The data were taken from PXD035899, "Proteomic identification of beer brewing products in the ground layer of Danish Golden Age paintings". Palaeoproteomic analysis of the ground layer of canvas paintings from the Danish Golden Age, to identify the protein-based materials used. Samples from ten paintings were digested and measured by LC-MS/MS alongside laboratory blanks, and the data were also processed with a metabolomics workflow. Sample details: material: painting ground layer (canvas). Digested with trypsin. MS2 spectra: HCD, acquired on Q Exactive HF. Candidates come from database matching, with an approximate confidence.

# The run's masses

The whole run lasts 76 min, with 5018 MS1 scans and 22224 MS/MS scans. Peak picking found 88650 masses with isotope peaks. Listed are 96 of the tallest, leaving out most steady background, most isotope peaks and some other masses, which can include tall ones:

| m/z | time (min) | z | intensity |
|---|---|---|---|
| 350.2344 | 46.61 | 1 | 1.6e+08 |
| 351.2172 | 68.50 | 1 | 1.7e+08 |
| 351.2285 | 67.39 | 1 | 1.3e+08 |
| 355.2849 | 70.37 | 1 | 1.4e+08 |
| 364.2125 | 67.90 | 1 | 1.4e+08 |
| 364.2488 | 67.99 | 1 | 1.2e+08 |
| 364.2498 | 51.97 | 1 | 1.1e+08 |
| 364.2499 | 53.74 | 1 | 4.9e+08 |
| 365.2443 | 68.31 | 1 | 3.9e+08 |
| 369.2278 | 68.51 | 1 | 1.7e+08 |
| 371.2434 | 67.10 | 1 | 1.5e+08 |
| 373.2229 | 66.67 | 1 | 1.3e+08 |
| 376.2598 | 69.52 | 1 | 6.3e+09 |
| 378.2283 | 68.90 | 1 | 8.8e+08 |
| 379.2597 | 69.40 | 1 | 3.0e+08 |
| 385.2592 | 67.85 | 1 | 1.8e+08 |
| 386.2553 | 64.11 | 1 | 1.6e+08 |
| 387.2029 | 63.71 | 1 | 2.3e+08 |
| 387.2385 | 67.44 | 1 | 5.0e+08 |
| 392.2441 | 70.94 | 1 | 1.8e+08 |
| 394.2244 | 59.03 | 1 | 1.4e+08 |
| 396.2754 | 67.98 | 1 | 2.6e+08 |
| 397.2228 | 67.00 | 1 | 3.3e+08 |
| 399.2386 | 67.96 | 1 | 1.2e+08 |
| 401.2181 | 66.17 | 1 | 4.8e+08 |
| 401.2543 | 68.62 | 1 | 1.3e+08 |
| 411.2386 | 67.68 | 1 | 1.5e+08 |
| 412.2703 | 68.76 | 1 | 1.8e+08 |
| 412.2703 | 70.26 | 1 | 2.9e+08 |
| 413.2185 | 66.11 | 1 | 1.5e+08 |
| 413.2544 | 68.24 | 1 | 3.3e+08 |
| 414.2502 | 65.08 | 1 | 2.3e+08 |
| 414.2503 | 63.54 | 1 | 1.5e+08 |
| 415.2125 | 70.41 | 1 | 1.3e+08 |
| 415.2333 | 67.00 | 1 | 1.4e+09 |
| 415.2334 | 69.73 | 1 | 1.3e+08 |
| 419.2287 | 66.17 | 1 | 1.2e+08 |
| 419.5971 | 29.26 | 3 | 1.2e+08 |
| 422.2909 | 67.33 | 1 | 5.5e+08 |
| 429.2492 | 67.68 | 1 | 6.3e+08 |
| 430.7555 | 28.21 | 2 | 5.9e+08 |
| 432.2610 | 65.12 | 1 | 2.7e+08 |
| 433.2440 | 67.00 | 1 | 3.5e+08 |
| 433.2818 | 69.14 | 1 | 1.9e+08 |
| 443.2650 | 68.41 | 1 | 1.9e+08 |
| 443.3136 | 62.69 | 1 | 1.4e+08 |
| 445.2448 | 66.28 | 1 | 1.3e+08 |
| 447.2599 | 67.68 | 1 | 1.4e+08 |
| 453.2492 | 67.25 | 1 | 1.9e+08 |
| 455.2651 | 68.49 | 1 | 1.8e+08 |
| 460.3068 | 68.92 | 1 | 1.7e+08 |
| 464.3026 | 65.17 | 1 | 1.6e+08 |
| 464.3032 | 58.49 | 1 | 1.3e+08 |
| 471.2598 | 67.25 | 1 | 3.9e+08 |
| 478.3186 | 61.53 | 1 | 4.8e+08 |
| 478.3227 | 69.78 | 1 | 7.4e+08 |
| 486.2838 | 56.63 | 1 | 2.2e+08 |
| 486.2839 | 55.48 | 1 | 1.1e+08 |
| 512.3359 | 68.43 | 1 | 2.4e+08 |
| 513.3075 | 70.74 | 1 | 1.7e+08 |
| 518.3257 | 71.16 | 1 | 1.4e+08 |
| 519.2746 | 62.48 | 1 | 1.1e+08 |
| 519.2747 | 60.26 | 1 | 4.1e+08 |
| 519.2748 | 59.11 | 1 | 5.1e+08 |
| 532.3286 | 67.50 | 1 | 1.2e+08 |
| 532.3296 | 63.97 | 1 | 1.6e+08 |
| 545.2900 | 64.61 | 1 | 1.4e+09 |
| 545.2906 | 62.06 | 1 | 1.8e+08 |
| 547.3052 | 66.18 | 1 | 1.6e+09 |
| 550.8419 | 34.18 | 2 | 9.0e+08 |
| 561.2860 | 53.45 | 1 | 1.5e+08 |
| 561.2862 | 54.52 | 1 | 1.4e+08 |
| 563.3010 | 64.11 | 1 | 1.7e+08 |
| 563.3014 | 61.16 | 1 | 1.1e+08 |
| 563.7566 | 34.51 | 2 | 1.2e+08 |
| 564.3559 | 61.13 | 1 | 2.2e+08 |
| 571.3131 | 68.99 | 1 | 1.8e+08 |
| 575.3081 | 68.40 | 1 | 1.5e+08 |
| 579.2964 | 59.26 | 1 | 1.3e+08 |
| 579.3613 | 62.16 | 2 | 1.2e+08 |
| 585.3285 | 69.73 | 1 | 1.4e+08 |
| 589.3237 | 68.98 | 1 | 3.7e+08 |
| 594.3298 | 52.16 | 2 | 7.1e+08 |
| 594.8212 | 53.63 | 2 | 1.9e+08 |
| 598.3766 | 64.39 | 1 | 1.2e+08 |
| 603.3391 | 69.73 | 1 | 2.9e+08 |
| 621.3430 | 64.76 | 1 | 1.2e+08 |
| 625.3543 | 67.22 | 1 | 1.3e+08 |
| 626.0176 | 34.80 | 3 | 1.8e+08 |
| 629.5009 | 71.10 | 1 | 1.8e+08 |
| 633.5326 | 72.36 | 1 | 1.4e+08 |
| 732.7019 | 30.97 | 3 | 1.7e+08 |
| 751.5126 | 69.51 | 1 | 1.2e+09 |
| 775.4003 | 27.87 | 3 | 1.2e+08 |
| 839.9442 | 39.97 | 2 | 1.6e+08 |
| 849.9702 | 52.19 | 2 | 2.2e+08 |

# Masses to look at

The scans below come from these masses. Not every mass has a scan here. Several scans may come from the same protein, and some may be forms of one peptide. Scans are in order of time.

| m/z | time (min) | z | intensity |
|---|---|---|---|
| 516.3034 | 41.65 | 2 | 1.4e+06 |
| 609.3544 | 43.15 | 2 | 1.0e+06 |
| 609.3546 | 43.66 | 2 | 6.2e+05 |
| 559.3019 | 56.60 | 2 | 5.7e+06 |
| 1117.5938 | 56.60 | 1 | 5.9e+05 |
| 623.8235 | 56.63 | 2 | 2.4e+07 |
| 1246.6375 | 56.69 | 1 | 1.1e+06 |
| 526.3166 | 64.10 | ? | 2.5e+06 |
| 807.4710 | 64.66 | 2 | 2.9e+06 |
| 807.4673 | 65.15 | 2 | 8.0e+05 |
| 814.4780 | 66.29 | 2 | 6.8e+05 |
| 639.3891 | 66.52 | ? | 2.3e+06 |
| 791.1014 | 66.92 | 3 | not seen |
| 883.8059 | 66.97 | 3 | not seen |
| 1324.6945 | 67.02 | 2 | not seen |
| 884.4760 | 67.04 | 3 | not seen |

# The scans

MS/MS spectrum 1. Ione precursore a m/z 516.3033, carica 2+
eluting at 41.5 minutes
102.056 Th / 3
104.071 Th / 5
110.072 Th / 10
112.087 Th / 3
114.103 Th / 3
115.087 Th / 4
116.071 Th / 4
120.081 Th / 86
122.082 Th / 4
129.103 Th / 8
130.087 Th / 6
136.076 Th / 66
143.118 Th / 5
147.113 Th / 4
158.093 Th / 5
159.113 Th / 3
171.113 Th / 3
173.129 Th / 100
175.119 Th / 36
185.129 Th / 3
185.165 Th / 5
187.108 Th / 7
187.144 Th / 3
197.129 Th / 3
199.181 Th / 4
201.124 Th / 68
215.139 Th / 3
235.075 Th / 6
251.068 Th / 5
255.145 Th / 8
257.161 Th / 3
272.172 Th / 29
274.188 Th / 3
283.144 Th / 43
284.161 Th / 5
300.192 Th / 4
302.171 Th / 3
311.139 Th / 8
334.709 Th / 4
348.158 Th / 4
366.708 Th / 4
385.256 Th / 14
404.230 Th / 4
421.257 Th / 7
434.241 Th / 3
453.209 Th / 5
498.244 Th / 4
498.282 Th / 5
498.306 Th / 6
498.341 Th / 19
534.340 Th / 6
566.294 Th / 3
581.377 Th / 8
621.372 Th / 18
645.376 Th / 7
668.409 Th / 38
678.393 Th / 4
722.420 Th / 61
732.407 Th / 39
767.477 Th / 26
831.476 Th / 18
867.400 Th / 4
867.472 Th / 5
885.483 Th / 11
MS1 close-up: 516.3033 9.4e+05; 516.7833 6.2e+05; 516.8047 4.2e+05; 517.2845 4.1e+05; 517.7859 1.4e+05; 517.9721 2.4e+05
Peak annotations: 175.119 [y1] | 272.172 [y2] | 385.256 [y3] | 498.341 [y4] | 645.376 [y5] | 732.407 [y6] | 366.708 [y6^2] | 831.476 [y7] | 201.124 [b2] | 300.192 [b3] | 158.093 [y1-NH3] | 255.145 [y2-NH3] | 581.377 [y5-CH4SO] | 668.409 [y6-CH4SO] | 334.709 [y6-CH4SO^2] | 767.477 [y7-CH4SO] | 173.129 [a2] | 348.158 [SM[+15.9949]I internal] | 112.087 [R-NH3 immonium]
Putative peptide: SLVSM[+15.9949]ILPR [0.99]

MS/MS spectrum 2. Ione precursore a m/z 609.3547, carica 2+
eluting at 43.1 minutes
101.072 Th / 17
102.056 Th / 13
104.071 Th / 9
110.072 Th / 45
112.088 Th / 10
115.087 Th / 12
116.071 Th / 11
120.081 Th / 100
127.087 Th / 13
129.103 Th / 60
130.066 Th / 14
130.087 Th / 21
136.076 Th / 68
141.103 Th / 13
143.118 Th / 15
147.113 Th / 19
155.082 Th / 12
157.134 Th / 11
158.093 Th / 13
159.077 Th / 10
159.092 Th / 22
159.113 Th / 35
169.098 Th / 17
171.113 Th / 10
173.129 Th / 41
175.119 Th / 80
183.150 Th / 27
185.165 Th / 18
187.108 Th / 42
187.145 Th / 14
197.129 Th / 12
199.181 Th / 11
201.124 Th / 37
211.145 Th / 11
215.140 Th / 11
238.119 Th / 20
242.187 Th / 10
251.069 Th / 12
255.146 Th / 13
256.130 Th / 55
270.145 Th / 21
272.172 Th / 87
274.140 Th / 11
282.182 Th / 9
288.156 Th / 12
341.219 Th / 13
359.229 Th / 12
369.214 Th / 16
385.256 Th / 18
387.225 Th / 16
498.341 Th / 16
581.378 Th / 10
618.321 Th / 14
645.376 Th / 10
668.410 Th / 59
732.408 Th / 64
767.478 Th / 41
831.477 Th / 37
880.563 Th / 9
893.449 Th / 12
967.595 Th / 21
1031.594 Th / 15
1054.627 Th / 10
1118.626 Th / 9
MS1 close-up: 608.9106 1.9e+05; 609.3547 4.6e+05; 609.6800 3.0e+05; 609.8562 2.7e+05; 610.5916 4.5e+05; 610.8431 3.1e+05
Against scan 1, the neutral mass is about 186.10 Da heavier. The peaks in common include that scan's y1, y2, y3, y4, y5, y6 and y7. Moved by the same mass: that scan's b2 to 387.225 (b4 here).
Peak annotations: 175.119 [y1] | 272.172 [y2] | 385.256 [y3] | 498.341 [y4] | 645.376 [y5] | 732.408 [y6] | 831.477 [y7] | 1031.594 [y9] | 1118.626 [y10] | 187.108 [b2] | 274.140 [b3] | 387.225 [b4] | 158.093 [y1-NH3] | 255.146 [y2-NH3] | 581.378 [y5-CH4SO] | 668.410 [y6-CH4SO] | 767.478 [y7-CH4SO] | 880.563 [y8-CH4SO] | 967.595 [y9-CH4SO] | 1054.627 [y10-CH4SO] | 169.098 [b2-H2O] | 256.130 [b3-H2O] | 369.214 [b4-H2O] | 159.113 [a2] | 359.229 [a4] | 270.145 [SSL-H2O internal] | 288.156 [SSL internal] | 112.088 [R-NH3 immonium]
Putative peptide: VSSLVSM[+15.9949]ILPR [0.99]

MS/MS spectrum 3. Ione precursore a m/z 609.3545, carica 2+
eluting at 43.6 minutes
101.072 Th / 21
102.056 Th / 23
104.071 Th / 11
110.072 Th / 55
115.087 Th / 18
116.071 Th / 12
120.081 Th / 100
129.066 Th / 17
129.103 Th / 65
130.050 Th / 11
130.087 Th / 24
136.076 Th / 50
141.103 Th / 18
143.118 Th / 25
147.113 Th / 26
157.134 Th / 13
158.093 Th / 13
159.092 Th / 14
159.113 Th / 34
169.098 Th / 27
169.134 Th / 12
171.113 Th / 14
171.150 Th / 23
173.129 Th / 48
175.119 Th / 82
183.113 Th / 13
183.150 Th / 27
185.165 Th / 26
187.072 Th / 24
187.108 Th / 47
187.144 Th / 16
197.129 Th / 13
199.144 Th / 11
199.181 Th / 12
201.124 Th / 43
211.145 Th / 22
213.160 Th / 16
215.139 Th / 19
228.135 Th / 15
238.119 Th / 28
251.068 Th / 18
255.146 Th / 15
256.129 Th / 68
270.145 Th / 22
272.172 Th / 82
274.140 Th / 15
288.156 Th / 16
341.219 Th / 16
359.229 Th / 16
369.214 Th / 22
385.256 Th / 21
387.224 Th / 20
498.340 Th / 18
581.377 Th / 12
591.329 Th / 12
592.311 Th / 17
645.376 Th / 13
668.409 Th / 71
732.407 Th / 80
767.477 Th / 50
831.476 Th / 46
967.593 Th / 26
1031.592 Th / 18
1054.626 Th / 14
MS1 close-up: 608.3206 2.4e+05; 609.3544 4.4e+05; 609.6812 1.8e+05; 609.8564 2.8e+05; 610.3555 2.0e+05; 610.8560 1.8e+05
Same precursor as scan 2 and at about the same time. Recurring here: scan 2's y1, y2, y3, y4, y5, y6, y7 and y9.
Peak annotations: 175.119 [y1] | 272.172 [y2] | 385.256 [y3] | 498.340 [y4] | 645.376 [y5] | 732.407 [y6] | 831.476 [y7] | 1031.592 [y9] | 187.108 [b2] | 274.140 [b3] | 387.224 [b4] | 158.093 [y1-NH3] | 255.146 [y2-NH3] | 581.377 [y5-CH4SO] | 668.409 [y6-CH4SO] | 767.477 [y7-CH4SO] | 967.593 [y9-CH4SO] | 1054.626 [y10-CH4SO] | 169.098 [b2-H2O] | 256.129 [b3-H2O] | 369.214 [b4-H2O] | 159.113 [a2] | 359.229 [a4] | 270.145 [SSL-H2O internal] | 288.156 [SSL internal]
Putative peptide: VSSLVSM[+15.9949]ILPR [0.99]

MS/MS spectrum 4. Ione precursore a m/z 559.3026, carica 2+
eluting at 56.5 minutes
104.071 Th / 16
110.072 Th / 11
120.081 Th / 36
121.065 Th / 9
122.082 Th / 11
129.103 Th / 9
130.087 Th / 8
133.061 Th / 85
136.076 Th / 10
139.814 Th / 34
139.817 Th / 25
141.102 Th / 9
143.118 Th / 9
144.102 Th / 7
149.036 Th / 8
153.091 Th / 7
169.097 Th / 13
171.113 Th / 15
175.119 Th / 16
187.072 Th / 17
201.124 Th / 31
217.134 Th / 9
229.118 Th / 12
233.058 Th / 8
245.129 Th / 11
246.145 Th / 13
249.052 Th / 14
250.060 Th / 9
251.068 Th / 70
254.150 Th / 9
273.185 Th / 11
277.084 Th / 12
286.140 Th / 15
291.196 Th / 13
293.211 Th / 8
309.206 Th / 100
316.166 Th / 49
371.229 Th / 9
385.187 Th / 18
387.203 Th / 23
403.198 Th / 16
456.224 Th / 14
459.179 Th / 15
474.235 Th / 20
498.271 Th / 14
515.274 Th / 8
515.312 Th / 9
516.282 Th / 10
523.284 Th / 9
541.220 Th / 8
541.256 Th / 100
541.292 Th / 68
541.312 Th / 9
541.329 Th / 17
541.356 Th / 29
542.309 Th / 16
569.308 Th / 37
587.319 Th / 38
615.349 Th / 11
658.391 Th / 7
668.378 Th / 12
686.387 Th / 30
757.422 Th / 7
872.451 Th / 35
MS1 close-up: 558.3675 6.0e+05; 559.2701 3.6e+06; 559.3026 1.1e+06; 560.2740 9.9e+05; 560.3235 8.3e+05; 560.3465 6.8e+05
Peak annotations: 133.061 [y2] | 246.145 [y3] | 169.097 [b2] | 316.166 [b3] | 387.203 [b4] | 474.235 [b5] | 587.319 [b6] | 686.387 [b7] | 757.422 [b8] | 872.451 [b9] | 456.224 [b5-H2O] | 569.308 [b6-H2O] | 668.378 [b7-H2O] | 141.102 [a2] | 658.391 [a7] | 286.140 [VAD internal] | 371.229 [ASIV internal] | 403.198 [PFAS internal] | 516.282 [PFASI internal] | 615.349 [PFASIV internal] | 120.081 [F immonium]
Putative peptide: APFASIVADIGG [0.99]

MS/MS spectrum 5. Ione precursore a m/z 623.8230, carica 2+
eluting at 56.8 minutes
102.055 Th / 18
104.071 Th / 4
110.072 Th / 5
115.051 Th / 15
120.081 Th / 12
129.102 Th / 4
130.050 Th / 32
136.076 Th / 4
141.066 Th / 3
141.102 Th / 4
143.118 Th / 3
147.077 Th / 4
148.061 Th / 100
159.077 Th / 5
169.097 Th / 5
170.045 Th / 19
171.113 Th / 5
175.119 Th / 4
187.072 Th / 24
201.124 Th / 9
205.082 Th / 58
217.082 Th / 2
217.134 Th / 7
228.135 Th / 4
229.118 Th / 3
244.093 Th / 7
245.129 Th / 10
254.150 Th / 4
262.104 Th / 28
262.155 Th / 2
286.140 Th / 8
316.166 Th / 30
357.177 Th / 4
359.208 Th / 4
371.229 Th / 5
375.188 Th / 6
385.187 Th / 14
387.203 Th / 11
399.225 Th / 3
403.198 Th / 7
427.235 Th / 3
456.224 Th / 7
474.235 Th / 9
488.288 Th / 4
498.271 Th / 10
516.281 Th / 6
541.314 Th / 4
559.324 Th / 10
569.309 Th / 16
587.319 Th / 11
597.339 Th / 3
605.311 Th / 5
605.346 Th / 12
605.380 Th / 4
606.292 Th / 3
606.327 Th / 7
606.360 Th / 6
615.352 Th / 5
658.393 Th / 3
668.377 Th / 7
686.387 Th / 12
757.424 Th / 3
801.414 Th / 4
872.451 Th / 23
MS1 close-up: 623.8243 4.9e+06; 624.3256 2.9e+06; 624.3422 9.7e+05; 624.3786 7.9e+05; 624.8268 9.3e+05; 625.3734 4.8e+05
Against scan 4, the neutral mass is about 129.04 Da heavier. Shared peaks include scan 4's b2, b3, b4, b5, b6, b7, b8 and b9. Shifted by that mass: scan 4's y2 to 262.104 (y3 here), y3 to 375.188 (y4 here).
Peak annotations: 148.061 [y1] | 205.082 [y2] | 262.104 [y3] | 375.188 [y4] | 169.097 [b2] | 316.166 [b3] | 387.203 [b4] | 474.235 [b5] | 587.319 [b6] | 686.387 [b7] | 757.424 [b8] | 872.451 [b9] | 130.050 [y1-H2O] | 187.072 [y2-H2O] | 244.093 [y3-H2O] | 357.177 [y4-H2O] | 456.224 [b5-H2O] | 569.309 [b6-H2O] | 668.377 [b7-H2O] | 141.102 [a2] | 359.208 [a4] | 559.324 [a6] | 658.393 [a7] | 115.051 [GG internal] | 141.066 [AS-H2O internal] | 143.118 [VA-CO internal] | 159.077 [AS internal] | 171.113 [VA internal] | 201.124 [SI internal] | 217.134 [PF-CO internal] | 228.135 [IGG internal] | 229.118 [DI internal] | 245.129 [PF internal] | 286.140 [VAD internal] | 371.229 [ASIV internal] | 399.225 [IVAD internal] | 403.198 [PFAS internal] | 516.281 [PFASI internal] | 615.352 [PFASIV internal] | 120.081 [F immonium]
Putative peptide: APFASIVADIGGQ[+0.9840] [0.98]

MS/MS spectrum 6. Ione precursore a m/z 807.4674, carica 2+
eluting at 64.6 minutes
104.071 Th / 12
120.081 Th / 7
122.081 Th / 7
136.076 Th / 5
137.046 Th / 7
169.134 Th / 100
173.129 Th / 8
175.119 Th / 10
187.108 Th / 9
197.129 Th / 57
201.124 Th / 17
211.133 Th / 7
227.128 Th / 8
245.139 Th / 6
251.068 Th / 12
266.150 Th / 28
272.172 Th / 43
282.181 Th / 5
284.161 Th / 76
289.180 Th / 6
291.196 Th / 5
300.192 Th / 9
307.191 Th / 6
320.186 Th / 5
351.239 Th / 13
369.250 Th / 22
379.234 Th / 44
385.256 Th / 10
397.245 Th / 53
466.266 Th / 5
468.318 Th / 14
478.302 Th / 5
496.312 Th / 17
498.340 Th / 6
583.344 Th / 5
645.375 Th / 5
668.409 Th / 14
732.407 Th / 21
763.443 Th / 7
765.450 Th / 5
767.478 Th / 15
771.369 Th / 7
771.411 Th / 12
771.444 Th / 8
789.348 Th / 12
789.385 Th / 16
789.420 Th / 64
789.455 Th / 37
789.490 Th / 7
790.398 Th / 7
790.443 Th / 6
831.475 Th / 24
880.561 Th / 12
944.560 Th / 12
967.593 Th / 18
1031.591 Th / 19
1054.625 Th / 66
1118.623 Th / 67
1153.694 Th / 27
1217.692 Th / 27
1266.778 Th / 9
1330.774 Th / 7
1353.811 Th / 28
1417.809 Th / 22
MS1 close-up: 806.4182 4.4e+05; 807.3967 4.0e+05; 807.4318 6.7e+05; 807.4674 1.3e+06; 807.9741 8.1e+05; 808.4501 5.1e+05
Against scan 2, this peptide measures about 396.23 Da heavier. Shared peaks include that scan's y2, y3, y4, y5, y6, y7, y9 and y10. Moved by the same mass: scan 2's b2 to 583.344 (b6 here).
Peak annotations: 175.119 [y1] | 272.172 [y2] | 385.256 [y3] | 498.340 [y4] | 645.375 [y5] | 732.407 [y6] | 831.475 [y7] | 944.560 [y8] | 1031.591 [y9] | 1118.623 [y10] | 1217.692 [y11] | 1330.774 [y12] | 1417.809 [y13] | 197.129 [b2] | 284.161 [b3] | 397.245 [b4] | 496.312 [b5] | 583.344 [b6] | 668.409 [y6-CH4SO] | 767.478 [y7-CH4SO] | 880.561 [y8-CH4SO] | 967.593 [y9-CH4SO] | 1054.625 [y10-CH4SO] | 1153.694 [y11-CH4SO] | 1266.778 [y12-CH4SO] | 1353.811 [y13-CH4SO] | 266.150 [b3-H2O] | 379.234 [b4-H2O] | 478.302 [b5-H2O] | 765.450 [b8-H2O] | 169.134 [a2] | 369.250 [a4] | 468.318 [a5] | 173.129 [SL-CO internal] | 187.108 [VS internal] | 201.124 [SL internal] | 282.181 [VSL-H2O internal] | 300.192 [VSL internal]
Putative peptide: PVSLVSSLVSM[+15.9949]ILPR [0.90]

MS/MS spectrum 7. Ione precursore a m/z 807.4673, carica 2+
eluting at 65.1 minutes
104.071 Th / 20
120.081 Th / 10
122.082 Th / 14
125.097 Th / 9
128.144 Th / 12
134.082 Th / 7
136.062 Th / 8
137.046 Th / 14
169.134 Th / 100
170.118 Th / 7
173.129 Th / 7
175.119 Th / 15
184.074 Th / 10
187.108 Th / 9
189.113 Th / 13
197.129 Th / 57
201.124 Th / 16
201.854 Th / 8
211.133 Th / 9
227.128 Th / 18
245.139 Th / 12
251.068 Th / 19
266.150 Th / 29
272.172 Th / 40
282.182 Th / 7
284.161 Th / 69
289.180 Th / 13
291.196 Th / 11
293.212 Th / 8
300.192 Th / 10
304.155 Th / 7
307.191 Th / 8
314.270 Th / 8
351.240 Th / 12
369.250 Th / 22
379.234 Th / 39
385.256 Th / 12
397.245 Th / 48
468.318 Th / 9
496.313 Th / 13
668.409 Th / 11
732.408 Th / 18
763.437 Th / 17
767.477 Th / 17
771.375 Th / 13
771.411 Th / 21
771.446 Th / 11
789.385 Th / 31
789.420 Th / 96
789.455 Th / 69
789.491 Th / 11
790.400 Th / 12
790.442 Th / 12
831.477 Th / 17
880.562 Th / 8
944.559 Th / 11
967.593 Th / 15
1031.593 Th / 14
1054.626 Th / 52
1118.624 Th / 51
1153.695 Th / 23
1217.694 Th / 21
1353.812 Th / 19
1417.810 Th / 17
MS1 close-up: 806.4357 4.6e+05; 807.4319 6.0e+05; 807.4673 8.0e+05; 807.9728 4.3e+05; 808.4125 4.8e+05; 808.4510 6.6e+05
The same precursor as scan 6. Recurring here: that scan's y3, y6, y7, y8, y9, y10, y11 and y13.
Peak annotations: 175.119 [y1] | 272.172 [y2] | 385.256 [y3] | 732.408 [y6] | 831.477 [y7] | 944.559 [y8] | 1031.593 [y9] | 1118.624 [y10] | 1217.694 [y11] | 1417.810 [y13] | 197.129 [b2] | 284.161 [b3] | 397.245 [b4] | 496.313 [b5] | 668.409 [y6-CH4SO] | 767.477 [y7-CH4SO] | 880.562 [y8-CH4SO] | 967.593 [y9-CH4SO] | 1054.626 [y10-CH4SO] | 1153.695 [y11-CH4SO] | 1353.812 [y13-CH4SO] | 266.150 [b3-H2O] | 379.234 [b4-H2O] | 169.134 [a2] | 369.250 [a4] | 468.318 [a5] | 173.129 [SL-CO internal] | 187.108 [VS internal] | 201.124 [SL internal] | 282.182 [VSL-H2O internal] | 300.192 [VSL internal]
Putative peptide: PVSLVSSLVSM[+15.9949]ILPR [0.90]

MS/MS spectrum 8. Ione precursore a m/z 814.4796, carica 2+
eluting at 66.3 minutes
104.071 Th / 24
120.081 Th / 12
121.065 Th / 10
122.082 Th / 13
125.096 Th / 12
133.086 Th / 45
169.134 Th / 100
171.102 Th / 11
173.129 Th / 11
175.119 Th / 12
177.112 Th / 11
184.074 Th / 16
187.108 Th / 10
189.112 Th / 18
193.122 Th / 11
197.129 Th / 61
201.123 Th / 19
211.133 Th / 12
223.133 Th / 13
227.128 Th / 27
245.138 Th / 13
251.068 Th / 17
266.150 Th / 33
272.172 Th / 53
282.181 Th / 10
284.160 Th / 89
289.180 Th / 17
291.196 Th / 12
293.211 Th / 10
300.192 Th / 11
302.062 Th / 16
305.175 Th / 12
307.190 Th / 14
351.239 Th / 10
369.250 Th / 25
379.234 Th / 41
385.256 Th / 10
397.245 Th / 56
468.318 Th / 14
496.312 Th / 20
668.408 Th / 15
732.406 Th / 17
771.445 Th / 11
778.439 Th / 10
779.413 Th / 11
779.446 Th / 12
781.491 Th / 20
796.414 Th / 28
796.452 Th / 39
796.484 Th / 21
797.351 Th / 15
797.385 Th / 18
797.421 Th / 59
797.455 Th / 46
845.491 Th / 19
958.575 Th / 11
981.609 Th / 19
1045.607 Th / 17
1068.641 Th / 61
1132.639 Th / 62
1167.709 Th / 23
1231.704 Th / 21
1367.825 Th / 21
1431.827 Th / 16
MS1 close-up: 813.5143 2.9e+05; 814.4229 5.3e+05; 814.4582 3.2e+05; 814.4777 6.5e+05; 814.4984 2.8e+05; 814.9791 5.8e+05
Peak annotations: 175.119 [y1] | 272.172 [y2] | 385.256 [y3] | 732.406 [y6] | 845.491 [y7] | 958.575 [y8] | 1045.607 [y9] | 1132.639 [y10] | 1231.704 [y11] | 1431.827 [y13] | 197.129 [b2] | 284.160 [b3] | 397.245 [b4] | 496.312 [b5] | 668.408 [y6-CH4SO] | 781.491 [y7-CH4SO] | 981.609 [y9-CH4SO] | 1068.641 [y10-CH4SO] | 1167.709 [y11-CH4SO] | 1367.825 [y13-CH4SO] | 266.150 [b3-H2O] | 379.234 [b4-H2O] | 169.134 [a2] | 369.250 [a4] | 468.318 [a5] | 173.129 [SL-CO internal] | 187.108 [VS internal] | 201.123 [SL internal] | 282.181 [VSL-H2O internal] | 300.192 [VSL internal]
Putative peptide: PVSLVSSLISM[+15.9949]ILPR [0.99]

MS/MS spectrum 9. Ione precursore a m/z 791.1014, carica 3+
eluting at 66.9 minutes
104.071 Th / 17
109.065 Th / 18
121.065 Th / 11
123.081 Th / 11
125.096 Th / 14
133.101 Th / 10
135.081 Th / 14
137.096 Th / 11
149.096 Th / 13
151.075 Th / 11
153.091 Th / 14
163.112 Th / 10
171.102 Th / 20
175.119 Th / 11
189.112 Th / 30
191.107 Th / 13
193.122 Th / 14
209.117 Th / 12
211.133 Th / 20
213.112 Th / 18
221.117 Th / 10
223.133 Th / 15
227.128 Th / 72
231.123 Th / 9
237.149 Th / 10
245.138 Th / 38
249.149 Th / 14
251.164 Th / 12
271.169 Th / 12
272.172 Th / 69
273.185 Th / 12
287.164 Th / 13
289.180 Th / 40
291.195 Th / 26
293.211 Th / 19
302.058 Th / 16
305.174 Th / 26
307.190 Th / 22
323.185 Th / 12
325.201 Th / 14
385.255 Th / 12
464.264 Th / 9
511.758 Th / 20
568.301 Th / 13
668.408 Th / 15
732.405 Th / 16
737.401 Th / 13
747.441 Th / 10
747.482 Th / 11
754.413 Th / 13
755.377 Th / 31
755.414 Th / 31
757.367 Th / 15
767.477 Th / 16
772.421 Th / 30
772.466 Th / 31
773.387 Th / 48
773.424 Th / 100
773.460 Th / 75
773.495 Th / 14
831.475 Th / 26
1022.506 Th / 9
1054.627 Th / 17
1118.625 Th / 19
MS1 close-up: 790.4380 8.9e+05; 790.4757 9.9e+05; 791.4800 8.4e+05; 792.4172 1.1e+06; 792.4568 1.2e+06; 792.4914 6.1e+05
Relative to scan 6, this peptide measures about 757.36 Da heavier. The peaks in common include scan 6's y1, y2, y3, y6, y7 and y10.
Peak annotations: 175.119 [y1] | 272.172 [y2] | 385.255 [y3] | 732.405 [y6] | 831.475 [y7] | 1118.625 [y10] | 668.408 [y6-CH4SO] | 767.477 [y7-CH4SO] | 1054.627 [y10-CH4SO]
Putative peptide: LLQQC[+57.0215]DPVSLVSSLVSM[+15.9949]ILPR [0.85]

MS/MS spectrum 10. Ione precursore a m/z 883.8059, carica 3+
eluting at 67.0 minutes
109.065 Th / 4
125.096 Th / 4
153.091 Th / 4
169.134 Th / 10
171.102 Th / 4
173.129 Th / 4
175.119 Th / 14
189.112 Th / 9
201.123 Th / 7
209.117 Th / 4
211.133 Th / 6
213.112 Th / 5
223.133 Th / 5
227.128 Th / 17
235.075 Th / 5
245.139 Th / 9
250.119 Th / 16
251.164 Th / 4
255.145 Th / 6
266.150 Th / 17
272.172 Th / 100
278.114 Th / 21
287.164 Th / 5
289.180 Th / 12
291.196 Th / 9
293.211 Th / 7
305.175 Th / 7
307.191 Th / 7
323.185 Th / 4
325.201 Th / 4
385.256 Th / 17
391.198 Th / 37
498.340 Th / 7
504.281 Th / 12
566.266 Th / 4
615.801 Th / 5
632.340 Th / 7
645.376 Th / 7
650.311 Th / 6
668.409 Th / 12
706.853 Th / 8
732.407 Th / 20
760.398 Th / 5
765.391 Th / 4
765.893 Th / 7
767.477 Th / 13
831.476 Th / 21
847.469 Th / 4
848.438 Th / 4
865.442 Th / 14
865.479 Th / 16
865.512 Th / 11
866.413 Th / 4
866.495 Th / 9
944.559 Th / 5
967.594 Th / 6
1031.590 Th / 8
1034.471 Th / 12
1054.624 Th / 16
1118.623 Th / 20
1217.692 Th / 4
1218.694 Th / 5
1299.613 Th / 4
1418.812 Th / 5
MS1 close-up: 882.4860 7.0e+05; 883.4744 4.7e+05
Peak annotations: 175.119 [y1] | 272.172 [y2] | 385.256 [y3] | 498.340 [y4] | 645.376 [y5] | 732.407 [y6] | 831.476 [y7] | 944.559 [y8] | 1031.590 [y9] | 1118.623 [y10] | 1217.692 [y11] | 278.114 [b2] | 391.198 [b3] | 504.281 [b4] | 632.340 [b5] | 760.398 [b6] | 1034.471 [b8] | 255.145 [y2-NH3] | 668.409 [y6-CH4SO] | 767.477 [y7-CH4SO] | 967.594 [y9-CH4SO] | 1054.624 [y10-CH4SO] | 1299.613 [b11-H2O] | 250.119 [a2] | 173.129 [SL-CO internal] | 201.123 [SL internal] | 235.075 [SM[+15.9949] internal] | 1218.694 [y11 13C]
Putative peptide: NYLLQQC[+57.0215]NPVSLVSSLVSM[+15.9949]ILPR at M+2 [0.90]

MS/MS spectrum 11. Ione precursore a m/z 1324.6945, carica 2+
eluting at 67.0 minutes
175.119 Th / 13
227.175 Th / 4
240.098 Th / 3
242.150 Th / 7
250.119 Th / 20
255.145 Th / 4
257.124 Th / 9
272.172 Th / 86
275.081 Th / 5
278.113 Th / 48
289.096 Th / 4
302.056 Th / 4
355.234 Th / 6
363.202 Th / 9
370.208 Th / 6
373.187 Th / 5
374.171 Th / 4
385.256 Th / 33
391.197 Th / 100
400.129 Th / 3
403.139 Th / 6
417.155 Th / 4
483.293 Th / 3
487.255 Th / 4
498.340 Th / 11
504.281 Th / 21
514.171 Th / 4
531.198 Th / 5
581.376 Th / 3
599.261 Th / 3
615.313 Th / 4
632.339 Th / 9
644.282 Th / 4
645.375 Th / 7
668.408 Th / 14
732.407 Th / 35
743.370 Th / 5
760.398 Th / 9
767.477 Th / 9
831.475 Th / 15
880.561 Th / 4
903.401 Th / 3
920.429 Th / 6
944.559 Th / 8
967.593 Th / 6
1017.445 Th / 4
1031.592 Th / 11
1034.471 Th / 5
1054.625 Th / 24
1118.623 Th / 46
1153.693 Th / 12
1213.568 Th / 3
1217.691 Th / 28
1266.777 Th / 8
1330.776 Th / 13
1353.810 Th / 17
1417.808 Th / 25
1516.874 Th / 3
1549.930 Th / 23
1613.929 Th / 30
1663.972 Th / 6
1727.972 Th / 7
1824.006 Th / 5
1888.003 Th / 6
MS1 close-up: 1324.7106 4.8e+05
Against scan 9, the neutral mass is about 277.09 Da heavier. The peaks in common include that scan's y1, y2, y3, y6, y7 and y10.
Peak annotations: 175.119 [y1] | 272.172 [y2] | 385.256 [y3] | 498.340 [y4] | 645.375 [y5] | 732.407 [y6] | 831.475 [y7] | 944.559 [y8] | 1031.592 [y9] | 1118.623 [y10] | 1217.691 [y11] | 1330.776 [y12] | 1417.808 [y13] | 1516.874 [y14] | 1613.929 [y15] | 278.113 [b2] | 391.197 [b3] | 504.281 [b4] | 632.339 [b5] | 760.398 [b6] | 920.429 [b7] | 255.145 [y2-NH3] | 581.376 [y5-CH4SO] | 668.408 [y6-CH4SO] | 767.477 [y7-CH4SO] | 880.561 [y8-CH4SO] | 967.593 [y9-CH4SO] | 1054.625 [y10-CH4SO] | 1153.693 [y11-CH4SO] | 1266.777 [y12-CH4SO] | 1353.810 [y13-CH4SO] | 1549.930 [y15-CH4SO] | 373.187 [b3-H2O] | 374.171 [b3-NH3] | 487.255 [b4-NH3] | 615.313 [b5-NH3] | 743.370 [b6-NH3] | 903.401 [b7-NH3] | 1017.445 [b8-H2O] | 1213.568 [b10-H2O] | 250.119 [a2] | 363.202 [a3] | 227.175 [LL internal] | 242.150 [LQ internal] | 257.124 [QQ internal] | 289.096 [QC[+57.0215] internal] | 355.234 [LLQ internal] | 370.208 [LQQ internal] | 417.155 [QQC[+57.0215] internal] | 483.293 [LLQQ internal]
Putative peptide: NYLLQQC[+57.0215]DPVSLVSSLVSM[+15.9949]ILPR [0.90]

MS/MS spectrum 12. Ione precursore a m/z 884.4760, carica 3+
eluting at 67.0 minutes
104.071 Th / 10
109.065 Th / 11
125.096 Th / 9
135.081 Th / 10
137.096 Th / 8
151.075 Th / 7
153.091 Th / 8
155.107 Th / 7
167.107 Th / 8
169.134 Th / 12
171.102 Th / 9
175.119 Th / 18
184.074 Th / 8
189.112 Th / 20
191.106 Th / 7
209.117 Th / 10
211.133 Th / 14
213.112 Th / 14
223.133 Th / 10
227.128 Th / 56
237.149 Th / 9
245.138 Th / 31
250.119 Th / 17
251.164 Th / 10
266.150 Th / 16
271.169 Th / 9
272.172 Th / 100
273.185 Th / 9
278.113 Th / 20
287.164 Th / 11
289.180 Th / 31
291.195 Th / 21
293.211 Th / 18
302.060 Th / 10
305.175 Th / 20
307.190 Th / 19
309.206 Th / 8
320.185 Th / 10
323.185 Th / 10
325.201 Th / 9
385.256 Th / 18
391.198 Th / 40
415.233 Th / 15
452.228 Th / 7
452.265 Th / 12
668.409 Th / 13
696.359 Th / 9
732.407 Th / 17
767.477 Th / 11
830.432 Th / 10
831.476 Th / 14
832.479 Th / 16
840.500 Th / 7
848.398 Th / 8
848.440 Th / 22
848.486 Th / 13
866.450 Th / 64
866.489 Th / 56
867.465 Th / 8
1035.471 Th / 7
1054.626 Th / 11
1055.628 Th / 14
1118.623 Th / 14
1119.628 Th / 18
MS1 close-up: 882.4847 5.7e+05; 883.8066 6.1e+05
Peak annotations: 175.119 [y1] | 272.172 [y2] | 385.256 [y3] | 732.407 [y6] | 831.476 [y7] | 1118.623 [y10] | 278.113 [b2] | 391.198 [b3] | 668.409 [y6-CH4SO] | 767.477 [y7-CH4SO] | 1054.626 [y10-CH4SO] | 250.119 [a2] | 832.479 [y7 13C] | 1055.628 [y10-CH4SO 13C] | 1119.628 [y10 13C]
Putative peptide: NYLLQQC[+57.0215]DPVSLVSSLVSM[+15.9949]ILPR at M+3 [0.90]

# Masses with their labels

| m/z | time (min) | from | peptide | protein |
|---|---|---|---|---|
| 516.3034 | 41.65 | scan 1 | SLVSM[+15.9949]ILPR | Gamma-gliadin (R9XWC4) |
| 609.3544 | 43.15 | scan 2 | VSSLVSM[+15.9949]ILPR | Gamma-gliadin (R9XWC4) |
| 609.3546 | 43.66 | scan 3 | VSSLVSM[+15.9949]ILPR | Gamma-gliadin (R9XWC4) |
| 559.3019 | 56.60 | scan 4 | APFASIVADIGG | a variant or close relative of Gamma-gliadin (R9XWC4) |
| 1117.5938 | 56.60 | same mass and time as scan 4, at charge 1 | APFASIVADIGG | a variant or close relative of Gamma-gliadin (R9XWC4) |
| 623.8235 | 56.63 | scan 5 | APFASIVADIGGQ[+0.9840] | a variant or close relative of Gamma-gliadin (R9XWC4) |
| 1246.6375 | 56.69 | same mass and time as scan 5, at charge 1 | APFASIVADIGGQ[+0.9840] | a variant or close relative of Gamma-gliadin (R9XWC4) |
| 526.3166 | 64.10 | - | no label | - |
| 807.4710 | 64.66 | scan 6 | PVSLVSSLVSM[+15.9949]ILPR | Gamma-gliadin (R9XWC4) |
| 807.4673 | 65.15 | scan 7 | PVSLVSSLVSM[+15.9949]ILPR | Gamma-gliadin (R9XWC4) |
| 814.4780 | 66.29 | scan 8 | PVSLVSSLISM[+15.9949]ILPR | a variant or close relative of Gamma-gliadin (R9XWC4) |
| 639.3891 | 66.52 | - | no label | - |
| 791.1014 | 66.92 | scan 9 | LLQQC[+57.0215]DPVSLVSSLVSM[+15.9949]ILPR | Gamma-gliadin (R9XWC4) (or a close relative) |
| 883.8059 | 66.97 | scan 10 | NYLLQQC[+57.0215]NPVSLVSSLVSM[+15.9949]ILPR at M+2 | Gamma-gliadin (R9XWC4) |
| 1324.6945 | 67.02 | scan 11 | NYLLQQC[+57.0215]DPVSLVSSLVSM[+15.9949]ILPR | Gamma-gliadin (R9XWC4) (or a close relative) |
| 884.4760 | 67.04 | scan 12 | NYLLQQC[+57.0215]DPVSLVSSLVSM[+15.9949]ILPR at M+3 | Gamma-gliadin (R9XWC4) (or a close relative) |

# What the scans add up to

- Scans 1, 2, 3, 4, 5, 6, 7, 8, 9, 10, 11 and 12: 9 peptides of Gamma-gliadin (R9XWC4, Triticum aestivum) or of its close relatives.